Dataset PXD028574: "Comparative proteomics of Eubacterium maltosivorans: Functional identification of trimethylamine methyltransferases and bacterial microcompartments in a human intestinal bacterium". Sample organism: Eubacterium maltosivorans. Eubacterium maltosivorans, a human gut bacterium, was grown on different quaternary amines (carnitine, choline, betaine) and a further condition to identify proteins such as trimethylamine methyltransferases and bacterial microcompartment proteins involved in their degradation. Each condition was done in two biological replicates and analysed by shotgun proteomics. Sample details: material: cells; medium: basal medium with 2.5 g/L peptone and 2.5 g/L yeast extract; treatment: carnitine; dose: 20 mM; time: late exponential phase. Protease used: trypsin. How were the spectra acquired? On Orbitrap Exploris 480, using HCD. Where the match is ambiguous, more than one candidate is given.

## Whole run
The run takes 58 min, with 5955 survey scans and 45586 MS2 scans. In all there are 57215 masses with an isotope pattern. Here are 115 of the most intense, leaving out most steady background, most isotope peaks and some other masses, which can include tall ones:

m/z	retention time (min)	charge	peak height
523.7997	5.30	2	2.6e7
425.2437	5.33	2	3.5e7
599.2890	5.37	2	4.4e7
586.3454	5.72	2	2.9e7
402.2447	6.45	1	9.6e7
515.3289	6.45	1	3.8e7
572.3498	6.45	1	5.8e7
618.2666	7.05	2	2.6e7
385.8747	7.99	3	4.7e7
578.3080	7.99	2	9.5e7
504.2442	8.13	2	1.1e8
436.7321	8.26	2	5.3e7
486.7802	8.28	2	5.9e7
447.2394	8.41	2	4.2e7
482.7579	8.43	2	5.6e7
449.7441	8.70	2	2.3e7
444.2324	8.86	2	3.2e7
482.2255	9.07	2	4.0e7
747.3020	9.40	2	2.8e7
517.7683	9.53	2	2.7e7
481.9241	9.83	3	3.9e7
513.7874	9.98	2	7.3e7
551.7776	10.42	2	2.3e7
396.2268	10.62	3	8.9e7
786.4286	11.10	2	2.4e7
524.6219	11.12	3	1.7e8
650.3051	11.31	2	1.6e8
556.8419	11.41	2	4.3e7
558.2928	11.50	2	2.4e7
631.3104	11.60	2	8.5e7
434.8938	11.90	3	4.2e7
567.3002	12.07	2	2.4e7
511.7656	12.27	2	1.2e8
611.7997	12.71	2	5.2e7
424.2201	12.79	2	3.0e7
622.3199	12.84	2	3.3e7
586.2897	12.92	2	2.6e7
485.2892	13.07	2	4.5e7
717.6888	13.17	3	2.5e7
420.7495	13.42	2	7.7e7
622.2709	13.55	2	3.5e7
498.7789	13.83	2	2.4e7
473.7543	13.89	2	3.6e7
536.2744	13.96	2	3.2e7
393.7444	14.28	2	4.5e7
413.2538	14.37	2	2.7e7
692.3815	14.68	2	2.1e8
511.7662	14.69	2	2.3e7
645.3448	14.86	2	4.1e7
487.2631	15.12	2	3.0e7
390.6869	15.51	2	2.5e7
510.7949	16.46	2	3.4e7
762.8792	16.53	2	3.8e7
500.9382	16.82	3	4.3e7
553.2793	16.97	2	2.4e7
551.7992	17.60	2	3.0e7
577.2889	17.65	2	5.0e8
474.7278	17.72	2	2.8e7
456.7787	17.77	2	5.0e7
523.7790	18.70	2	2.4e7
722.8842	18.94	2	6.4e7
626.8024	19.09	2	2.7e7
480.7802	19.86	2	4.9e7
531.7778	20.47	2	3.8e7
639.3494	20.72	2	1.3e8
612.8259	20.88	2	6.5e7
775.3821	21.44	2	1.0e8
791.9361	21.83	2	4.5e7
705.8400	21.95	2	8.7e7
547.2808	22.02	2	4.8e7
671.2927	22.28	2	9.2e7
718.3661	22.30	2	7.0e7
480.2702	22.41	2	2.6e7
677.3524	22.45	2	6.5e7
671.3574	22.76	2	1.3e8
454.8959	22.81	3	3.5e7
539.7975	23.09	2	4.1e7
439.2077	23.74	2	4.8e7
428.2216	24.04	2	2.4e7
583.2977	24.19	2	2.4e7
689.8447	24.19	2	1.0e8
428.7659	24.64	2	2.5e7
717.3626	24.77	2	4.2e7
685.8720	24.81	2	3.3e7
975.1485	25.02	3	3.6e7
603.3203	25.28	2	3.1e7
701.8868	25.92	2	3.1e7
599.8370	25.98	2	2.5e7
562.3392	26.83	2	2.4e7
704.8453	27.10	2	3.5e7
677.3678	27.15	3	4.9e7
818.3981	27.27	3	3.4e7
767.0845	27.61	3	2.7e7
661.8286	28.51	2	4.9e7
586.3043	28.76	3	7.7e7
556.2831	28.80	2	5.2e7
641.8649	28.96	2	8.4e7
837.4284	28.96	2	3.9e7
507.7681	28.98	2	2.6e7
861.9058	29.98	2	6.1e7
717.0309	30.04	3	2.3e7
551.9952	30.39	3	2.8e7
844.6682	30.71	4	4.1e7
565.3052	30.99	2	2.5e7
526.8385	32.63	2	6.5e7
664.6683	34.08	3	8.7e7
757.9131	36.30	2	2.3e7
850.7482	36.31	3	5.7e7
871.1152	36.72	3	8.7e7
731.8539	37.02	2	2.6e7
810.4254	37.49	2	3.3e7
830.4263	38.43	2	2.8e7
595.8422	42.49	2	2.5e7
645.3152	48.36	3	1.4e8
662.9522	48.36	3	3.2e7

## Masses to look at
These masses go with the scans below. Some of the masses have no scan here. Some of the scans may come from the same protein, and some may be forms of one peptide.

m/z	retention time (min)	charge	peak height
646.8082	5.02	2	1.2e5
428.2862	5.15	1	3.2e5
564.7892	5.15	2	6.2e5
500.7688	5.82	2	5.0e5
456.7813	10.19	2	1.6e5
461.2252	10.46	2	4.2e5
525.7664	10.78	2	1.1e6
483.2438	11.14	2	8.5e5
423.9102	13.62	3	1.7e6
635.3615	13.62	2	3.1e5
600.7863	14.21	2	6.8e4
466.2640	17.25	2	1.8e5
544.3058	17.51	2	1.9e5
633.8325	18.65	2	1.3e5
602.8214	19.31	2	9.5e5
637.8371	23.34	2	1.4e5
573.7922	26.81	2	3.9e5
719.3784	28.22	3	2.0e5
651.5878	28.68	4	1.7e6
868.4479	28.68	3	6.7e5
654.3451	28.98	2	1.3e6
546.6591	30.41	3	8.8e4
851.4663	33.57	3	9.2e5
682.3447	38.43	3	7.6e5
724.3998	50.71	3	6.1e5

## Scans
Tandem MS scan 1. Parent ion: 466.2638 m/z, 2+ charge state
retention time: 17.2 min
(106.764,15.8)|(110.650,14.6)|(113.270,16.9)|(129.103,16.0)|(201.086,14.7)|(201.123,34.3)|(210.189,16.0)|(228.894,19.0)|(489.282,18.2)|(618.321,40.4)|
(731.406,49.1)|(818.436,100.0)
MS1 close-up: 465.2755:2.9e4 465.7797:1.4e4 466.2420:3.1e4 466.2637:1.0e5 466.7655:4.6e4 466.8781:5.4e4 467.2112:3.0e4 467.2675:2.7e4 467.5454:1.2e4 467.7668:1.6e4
Assignments:
201.123 b2
489.282 y4
618.321 y5
731.406 y6
818.436 y7
Interpretation: ISLENSIR (near certain, 99%)

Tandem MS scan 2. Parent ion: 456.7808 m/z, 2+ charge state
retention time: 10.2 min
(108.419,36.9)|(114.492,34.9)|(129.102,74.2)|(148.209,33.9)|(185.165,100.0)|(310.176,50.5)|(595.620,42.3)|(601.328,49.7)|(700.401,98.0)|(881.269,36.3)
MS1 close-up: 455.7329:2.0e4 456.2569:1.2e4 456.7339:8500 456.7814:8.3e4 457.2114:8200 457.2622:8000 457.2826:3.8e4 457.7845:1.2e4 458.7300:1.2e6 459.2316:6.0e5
Assignments:
129.102 y1-H2O
185.165 a2
310.176 y2
601.328 y4
700.401 y5
Interpretation: VIVYKYK (near certain, 98%)

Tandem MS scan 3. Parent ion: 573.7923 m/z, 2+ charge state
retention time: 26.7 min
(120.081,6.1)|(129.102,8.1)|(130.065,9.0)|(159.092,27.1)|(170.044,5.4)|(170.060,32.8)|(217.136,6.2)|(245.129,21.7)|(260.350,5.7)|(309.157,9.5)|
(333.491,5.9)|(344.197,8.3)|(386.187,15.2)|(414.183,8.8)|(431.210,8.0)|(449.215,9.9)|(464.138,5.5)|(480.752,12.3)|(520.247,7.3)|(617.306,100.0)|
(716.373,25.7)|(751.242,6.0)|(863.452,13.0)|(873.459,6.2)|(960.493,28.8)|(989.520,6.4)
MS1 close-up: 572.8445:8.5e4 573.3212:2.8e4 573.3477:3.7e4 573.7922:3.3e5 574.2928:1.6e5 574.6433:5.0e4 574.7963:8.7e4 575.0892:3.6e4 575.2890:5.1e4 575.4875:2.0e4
Assignments:
120.081 F immonium
129.102 y1-H2O
159.092 W immonium
245.129 PF internal
309.157 y5++
344.197 PFV internal
431.210 b3
449.215 y3
480.752 y8++
520.247 y4
617.306 y5
716.373 y6
863.452 y7
960.493 y8
Interpretation: WPFVPAC(pam)QK (likely, 70%)

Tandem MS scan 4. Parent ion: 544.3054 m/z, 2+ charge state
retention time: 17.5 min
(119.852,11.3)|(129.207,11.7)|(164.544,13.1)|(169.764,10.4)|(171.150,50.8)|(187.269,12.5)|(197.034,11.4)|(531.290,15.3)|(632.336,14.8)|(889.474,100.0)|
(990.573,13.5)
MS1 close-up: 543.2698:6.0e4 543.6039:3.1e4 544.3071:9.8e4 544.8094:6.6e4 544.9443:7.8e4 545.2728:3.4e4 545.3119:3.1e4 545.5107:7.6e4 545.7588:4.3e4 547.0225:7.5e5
Assignments:
171.150 a2
531.290 y4
889.474 y8
Interpretation: VVGTSLENIR (toss-up, 60%)

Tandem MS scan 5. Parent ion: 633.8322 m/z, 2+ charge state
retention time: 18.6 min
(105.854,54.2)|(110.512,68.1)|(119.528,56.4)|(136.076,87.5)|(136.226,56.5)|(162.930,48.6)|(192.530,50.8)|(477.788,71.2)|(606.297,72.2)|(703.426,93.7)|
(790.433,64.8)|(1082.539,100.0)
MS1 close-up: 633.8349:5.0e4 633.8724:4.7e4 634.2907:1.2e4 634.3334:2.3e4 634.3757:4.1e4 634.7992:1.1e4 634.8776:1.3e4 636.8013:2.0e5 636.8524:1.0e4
Assignments:
136.076 Y immonium
790.433 y8
1082.539 y10
Interpretation: ALYESGATDIVK (toss-up, 60%)

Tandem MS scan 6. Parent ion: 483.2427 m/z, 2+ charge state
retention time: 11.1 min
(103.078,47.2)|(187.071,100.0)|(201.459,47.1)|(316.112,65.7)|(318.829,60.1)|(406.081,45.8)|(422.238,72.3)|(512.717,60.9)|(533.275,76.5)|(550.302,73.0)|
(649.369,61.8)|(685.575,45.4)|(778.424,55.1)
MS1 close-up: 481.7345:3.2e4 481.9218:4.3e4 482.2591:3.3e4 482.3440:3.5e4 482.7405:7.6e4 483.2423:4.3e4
Assignments:
187.071 b2
316.112 b3
422.238 y4
533.275 y5-NH3
550.302 y5
649.369 y6
778.424 y7
Interpretation: ADEVQFGAK isolated at M+1 (near certain, 99%)

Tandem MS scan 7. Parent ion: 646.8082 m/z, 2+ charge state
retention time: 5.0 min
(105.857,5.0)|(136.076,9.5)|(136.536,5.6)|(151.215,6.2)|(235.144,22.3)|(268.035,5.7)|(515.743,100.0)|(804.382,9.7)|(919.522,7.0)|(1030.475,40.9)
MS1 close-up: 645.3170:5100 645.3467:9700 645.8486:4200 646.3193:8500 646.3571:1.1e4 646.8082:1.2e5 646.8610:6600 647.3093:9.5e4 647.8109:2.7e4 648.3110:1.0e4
Assignments:
136.076 Y immonium
235.144 a2
515.743 y8++
804.382 y6
1030.475 y8
Interpretation: YVPEDQKEER (toss-up, 60%)

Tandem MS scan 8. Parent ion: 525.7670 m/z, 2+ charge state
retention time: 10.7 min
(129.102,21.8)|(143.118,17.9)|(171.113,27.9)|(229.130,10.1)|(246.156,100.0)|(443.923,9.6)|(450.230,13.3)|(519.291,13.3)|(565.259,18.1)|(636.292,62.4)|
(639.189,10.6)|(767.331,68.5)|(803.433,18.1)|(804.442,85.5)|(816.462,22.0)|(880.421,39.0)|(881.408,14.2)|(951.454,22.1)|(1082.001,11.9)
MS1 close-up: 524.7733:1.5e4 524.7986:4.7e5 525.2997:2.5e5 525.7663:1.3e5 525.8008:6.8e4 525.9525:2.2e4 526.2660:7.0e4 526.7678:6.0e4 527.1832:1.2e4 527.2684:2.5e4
Assignments:
143.118 a2
171.113 b2
450.230 y4
565.259 y5
636.292 y6
767.331 y7
880.421 y8
951.454 y9
Interpretation: VAIMADSTSR (near certain, 99%)

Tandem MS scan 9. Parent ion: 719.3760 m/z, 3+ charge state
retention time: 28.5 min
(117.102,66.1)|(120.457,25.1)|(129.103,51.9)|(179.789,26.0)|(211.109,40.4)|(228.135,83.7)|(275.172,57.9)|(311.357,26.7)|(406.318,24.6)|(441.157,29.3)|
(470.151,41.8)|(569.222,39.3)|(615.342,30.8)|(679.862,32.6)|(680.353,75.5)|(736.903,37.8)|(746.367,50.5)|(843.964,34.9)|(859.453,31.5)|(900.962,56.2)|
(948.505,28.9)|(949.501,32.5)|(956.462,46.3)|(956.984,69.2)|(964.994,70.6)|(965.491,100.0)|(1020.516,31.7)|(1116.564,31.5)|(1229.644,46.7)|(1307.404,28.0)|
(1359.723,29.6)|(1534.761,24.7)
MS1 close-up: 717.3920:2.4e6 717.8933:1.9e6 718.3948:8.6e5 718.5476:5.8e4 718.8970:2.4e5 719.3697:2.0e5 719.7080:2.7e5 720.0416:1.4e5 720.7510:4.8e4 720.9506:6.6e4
Assignments:
129.103 y1-H2O
211.109 b2-NH3
228.135 b2
275.172 y3
569.222 b5-NH3
615.342 y11++
679.862 y12++
746.367 y7
859.453 y8
900.962 y16++
964.994 y17++
965.491 y17++ 13C
1020.516 y18-NH3++
Interpretation: VQQDDVIEIEKLNLEDGAK (very likely, 90%)

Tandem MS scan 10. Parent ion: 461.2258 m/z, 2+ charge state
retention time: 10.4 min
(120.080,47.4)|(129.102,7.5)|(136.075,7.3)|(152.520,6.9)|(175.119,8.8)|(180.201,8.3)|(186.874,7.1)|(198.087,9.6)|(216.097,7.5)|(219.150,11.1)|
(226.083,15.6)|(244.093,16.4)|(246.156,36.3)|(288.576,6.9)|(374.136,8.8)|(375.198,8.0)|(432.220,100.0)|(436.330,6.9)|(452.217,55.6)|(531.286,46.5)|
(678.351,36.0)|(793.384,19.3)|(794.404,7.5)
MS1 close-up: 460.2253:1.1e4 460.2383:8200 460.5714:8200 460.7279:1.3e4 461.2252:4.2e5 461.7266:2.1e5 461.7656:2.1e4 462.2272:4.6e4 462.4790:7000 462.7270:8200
Assignments:
120.080 F immonium
175.119 y1
216.097 a2
226.083 b2-H2O
244.093 b2
246.156 y2
374.136 b3-NH3
375.198 y3
432.220 y4
452.217 prec-H2O++
531.286 y5
678.351 y6
793.384 y7
Interpretation: QDFVGEAR (near certain, 99%)

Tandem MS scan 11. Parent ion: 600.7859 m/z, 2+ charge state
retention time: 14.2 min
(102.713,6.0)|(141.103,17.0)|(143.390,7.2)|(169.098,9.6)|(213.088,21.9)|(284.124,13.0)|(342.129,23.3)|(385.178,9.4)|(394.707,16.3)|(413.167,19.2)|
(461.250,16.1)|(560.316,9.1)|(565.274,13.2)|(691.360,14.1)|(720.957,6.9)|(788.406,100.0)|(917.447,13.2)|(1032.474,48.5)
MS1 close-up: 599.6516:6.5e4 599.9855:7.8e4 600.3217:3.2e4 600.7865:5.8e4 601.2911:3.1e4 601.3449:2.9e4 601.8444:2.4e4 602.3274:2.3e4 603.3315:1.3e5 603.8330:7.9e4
Assignments:
141.103 a2
169.098 b2
213.088 PD internal
284.124 b3
342.129 PDE internal
394.707 y7++
413.167 b4
461.250 y4
560.316 y5
565.274 y10++
691.360 y6
788.406 y7
917.447 y8
1032.474 y9
Interpretation: APDEPMVTGQR (near certain, 99%)

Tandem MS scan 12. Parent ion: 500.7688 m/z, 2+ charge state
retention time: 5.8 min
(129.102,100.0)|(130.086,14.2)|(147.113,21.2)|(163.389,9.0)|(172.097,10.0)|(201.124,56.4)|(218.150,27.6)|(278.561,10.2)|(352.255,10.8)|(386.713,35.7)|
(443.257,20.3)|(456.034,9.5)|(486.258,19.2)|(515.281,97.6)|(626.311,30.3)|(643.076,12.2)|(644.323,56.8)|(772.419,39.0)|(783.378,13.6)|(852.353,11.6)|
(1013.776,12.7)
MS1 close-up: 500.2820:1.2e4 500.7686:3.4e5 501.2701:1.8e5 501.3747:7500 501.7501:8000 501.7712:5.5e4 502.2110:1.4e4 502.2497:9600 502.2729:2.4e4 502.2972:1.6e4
Assignments:
129.102 y1-H2O
130.086 y1-NH3
147.113 y1
201.124 a2
218.150 y2
386.713 y7++
443.257 y8++
486.258 b4
515.281 y5
626.311 y6-H2O
644.323 y6
772.419 y7
783.378 b7
Interpretation: DLKEPAEAK (near certain, 99%)

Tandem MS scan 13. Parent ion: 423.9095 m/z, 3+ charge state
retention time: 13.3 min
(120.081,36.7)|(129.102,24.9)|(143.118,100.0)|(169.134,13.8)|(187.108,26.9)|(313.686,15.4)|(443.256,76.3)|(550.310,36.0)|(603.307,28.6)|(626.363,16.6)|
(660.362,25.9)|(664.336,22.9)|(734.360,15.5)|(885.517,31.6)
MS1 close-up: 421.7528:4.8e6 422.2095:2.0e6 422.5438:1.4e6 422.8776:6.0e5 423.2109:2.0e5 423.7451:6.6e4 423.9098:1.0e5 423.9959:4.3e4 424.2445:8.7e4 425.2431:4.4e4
Assignments:
129.102 y1-H2O
143.118 a2
443.256 y7++
550.310 y9++
660.362 y5
885.517 y7
Interpretation: GIDVPKLDREK (very likely, 90%)

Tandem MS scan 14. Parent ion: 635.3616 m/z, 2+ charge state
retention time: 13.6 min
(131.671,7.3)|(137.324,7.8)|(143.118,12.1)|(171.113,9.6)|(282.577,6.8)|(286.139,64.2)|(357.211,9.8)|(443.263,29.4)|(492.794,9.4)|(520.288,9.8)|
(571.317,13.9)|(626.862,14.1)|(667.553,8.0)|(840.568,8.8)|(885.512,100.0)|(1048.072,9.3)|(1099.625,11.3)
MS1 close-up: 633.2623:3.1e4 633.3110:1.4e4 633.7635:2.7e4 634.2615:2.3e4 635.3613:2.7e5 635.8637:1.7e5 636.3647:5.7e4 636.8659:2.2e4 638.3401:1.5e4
Assignments:
143.118 a2
171.113 b2
286.139 b3
357.211 KLD internal
443.263 y7++
492.794 y8++
885.512 y7
1099.625 y9
Interpretation: GIDVPKLDREK (very likely, 90%)

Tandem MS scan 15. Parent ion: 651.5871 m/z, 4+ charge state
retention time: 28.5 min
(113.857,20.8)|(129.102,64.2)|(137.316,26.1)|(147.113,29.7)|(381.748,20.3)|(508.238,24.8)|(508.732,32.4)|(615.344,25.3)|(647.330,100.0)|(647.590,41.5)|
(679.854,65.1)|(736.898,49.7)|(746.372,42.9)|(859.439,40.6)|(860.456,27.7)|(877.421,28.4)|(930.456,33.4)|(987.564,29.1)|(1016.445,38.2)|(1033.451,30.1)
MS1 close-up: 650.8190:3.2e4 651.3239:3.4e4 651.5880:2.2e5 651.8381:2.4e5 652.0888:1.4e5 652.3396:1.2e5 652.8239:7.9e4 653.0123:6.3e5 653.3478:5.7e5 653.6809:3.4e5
Relative to scan 9, the neutral mass is about 447.21 Da heavier. The peaks in common include scan 9's y7, y8, y11++ and y12++.
Assignments:
129.102 y1-H2O
147.113 y1
508.238 b8-H2O++
508.732 b8-NH3++
615.344 y11++
647.330 prec-NH3++++
679.854 y12++
746.372 y7
859.439 y8
987.564 y9
1016.445 b8-NH3
1033.451 b8
Interpretation: QYRVQQDDVIEIEKLNLEDGAK (very likely, 90%)

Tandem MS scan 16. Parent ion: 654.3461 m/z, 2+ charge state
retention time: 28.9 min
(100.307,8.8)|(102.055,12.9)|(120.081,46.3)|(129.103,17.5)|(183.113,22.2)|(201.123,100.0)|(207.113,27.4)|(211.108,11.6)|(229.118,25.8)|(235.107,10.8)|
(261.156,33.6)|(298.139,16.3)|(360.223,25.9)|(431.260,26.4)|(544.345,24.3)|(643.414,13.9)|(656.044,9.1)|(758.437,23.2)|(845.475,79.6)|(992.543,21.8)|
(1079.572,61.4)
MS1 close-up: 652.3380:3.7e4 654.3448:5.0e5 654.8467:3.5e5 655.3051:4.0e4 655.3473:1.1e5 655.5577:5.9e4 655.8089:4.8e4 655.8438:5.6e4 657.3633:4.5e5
Assignments:
102.055 a1
120.081 F immonium
129.103 y1-H2O
201.123 a2
207.113 SF-CO internal
211.108 b2-H2O
229.118 b2
235.107 SF internal
261.156 y2
298.139 b3-H2O
360.223 y3
431.260 y4
544.345 y5
643.414 y6
758.437 y7
845.475 y8
992.543 y9
1079.572 y10
Interpretation: EVSFSDVLAVNK (near certain, 99%)

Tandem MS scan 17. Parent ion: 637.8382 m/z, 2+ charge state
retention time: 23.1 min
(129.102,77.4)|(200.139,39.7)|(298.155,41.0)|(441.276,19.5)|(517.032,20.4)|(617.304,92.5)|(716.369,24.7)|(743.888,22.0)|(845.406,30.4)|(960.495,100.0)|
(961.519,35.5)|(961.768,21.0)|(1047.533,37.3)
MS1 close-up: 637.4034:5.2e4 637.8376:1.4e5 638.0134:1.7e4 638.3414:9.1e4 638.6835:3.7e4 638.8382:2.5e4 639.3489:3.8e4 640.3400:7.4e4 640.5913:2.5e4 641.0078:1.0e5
Assignments:
129.102 y1-H2O
298.155 b2-NH3
617.304 y5
716.369 y6
960.495 y8
Interpretation: KWPFVPAC(pam)QK (long shot, 35%)

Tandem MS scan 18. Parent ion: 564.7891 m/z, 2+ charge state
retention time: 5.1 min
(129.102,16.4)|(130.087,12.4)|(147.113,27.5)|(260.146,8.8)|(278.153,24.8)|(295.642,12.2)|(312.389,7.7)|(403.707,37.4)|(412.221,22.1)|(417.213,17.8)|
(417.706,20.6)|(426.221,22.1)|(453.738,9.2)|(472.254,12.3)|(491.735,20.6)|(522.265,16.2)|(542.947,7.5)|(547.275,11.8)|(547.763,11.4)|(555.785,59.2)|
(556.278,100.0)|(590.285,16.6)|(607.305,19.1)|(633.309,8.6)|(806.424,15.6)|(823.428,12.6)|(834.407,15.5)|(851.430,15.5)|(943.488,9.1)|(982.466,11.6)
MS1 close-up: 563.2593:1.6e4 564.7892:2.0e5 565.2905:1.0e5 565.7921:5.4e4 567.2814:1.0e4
Assignments:
129.102 y1-H2O
130.087 y1-NH3
147.113 y1
278.153 y2
295.642 b5-NH3++
417.213 b7-H2O++
417.706 b7-NH3++
426.221 b7++
472.254 y7++
491.735 b8++
522.265 y4
555.785 prec-H2O++
556.278 prec-NH3++
590.285 b5-NH3
607.305 b5
633.309 y5-NH3
806.424 y6
823.428 a7
834.407 b7-NH3
851.430 b7
943.488 y7
982.466 b8
Interpretation: QGHRQPFMK (near certain, 98%)

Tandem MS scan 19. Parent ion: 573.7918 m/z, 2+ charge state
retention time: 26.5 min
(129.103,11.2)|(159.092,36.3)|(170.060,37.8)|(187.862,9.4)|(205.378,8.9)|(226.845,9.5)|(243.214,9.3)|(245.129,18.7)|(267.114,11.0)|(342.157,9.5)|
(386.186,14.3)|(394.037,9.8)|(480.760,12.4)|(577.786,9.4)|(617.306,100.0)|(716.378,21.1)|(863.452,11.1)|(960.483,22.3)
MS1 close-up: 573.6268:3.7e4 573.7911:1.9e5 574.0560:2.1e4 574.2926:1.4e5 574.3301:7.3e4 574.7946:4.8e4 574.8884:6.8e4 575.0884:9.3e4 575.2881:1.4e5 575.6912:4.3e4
Assignments:
129.103 y1-H2O
159.092 W immonium
245.129 PF internal
480.760 y8++
617.306 y5
716.378 y6
863.452 y7
960.483 y8
Interpretation: WPFVPAC(pam)QK (likely, 70%)

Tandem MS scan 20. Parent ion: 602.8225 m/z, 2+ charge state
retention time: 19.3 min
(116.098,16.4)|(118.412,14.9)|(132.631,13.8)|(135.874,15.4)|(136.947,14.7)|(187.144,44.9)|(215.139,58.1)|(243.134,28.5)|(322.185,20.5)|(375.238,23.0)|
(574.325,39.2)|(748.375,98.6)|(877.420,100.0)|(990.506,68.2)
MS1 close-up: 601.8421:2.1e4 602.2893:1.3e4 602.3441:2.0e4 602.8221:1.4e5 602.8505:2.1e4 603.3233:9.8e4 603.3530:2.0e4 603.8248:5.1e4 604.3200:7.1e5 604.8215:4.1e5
Assignments:
187.144 a2
215.139 b2
243.134 LE internal
375.238 y3
574.325 y5
748.375 y6
877.420 y7
990.506 y8
Interpretation: LTLEC(pam)AQSIR (likely, 75%)

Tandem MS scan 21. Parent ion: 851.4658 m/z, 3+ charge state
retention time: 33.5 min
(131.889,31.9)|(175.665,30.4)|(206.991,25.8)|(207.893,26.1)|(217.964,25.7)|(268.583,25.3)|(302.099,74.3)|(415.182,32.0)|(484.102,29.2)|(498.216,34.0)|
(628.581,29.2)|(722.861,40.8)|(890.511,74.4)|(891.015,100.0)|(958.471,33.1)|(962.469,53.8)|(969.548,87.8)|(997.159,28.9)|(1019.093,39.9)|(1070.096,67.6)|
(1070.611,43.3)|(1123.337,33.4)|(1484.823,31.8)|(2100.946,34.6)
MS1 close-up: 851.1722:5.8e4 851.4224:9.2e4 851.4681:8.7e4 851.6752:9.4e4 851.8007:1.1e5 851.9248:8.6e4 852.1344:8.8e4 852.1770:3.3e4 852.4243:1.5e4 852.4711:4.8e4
Assignments:
302.099 b3
415.182 b4
498.216 b5-H2O
890.511 y17++
891.015 y17++ 13C
969.548 y19++
1019.093 y20++
1484.823 y14
Interpretation: DGELTVGTPVVENAVVKGEVLEVAK (very likely, 90%)

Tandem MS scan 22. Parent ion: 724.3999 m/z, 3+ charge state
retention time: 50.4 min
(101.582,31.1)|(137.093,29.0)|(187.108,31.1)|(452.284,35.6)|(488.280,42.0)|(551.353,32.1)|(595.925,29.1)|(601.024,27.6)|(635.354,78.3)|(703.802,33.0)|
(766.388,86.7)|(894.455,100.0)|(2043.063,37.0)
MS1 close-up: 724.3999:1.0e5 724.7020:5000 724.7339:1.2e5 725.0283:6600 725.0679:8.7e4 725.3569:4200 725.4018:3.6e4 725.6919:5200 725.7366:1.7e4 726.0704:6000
Assignments:
488.280 y4
551.353 b6
635.354 y5
766.388 y6
Interpretation: VAGPLIVATGLADVQMFDVVR (very likely, 90%)

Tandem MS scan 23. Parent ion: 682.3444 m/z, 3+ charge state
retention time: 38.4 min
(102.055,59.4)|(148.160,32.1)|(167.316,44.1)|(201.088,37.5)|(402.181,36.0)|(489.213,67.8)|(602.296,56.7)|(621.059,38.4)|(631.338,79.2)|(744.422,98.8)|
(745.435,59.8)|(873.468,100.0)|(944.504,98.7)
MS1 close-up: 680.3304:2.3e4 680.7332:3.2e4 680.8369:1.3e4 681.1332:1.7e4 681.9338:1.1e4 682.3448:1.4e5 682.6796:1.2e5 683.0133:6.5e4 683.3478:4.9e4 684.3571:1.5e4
Assignments:
102.055 E immonium
201.088 EA internal
489.213 b4
602.296 b5
631.338 y5
744.422 y6
873.468 y7
944.504 y8
Interpretation: QTMQILQEEAELDEIVR (very likely, 90%)

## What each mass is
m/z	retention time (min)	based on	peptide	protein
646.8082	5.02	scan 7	YVPEDQKEER (uncertain)	atpA, if the peptide is right
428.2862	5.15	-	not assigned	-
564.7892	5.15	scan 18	QGHRQPFMK	rplU
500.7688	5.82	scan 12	DLKEPAEAK	Phosphomannomutase/phosphoglucomutase (A0A4P9CDA5)
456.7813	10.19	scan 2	VIVYKYK	rplU
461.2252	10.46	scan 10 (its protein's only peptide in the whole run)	QDFVGEAR	thiE (rests on one peptide)
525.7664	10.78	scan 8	VAIMADSTSR	atpA
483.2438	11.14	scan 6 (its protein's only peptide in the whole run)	ADEVQFGAK isolated at M+1	Uncharacterized protein (A0A4P9C5H6) (rests on one peptide)
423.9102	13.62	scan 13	GIDVPKLDREK	atpA
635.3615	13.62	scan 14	GIDVPKLDREK	atpA
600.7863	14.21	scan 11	APDEPMVTGQR	atpA
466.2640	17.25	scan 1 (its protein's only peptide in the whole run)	ISLENSIR	XRE family transcriptional regulator (A0A2A5T8M7) (rests on one peptide)
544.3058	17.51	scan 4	VVGTSLENIR (uncertain)	Sugar-binding transcriptional regulator (A0A4P9C3H7), if the peptide is right
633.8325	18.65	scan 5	ALYESGATDIVK (uncertain)	Sugar-binding transcriptional regulator (A0A4P9C3H7), if the peptide is right
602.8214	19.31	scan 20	LTLEC(pam)AQSIR (uncertain)	atpA, if the peptide is right
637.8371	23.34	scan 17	KWPFVPAC(pam)QK (only a guess)	atpA, if the peptide is right
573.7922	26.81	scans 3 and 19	WPFVPAC(pam)QK (uncertain)	atpA, if the peptide is right
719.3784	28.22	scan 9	VQQDDVIEIEKLNLEDGAK	rplU
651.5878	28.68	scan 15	QYRVQQDDVIEIEKLNLEDGAK	rplU
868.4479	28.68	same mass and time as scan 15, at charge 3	QYRVQQDDVIEIEKLNLEDGAK	rplU
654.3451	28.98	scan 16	EVSFSDVLAVNK	rplU
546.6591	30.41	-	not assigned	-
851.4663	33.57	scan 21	DGELTVGTPVVENAVVKGEVLEVAK	rplU
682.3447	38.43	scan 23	QTMQILQEEAELDEIVR	atpA
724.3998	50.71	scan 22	VAGPLIVATGLADVQMFDVVR	atpA

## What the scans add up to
- Scans 2, 9, 15, 16, 18 and 21: 6 peptides of Large ribosomal subunit protein bL21 (rplU, A0A4P9C3V0). These scans cover residues 11-69, 73-79 and 88-96 of its 104 residues.
- Scans 8, 11, 13, 14, 22 and 23: 5 peptides of V-type ATP synthase alpha chain (atpA, A0A4P9CF48). These scans cover residues 10-30, 106-116, 205-215, 325-334 and 460-476 of its 592 residues. Scans 3, 7, 17, 19 and 20 may belong here too.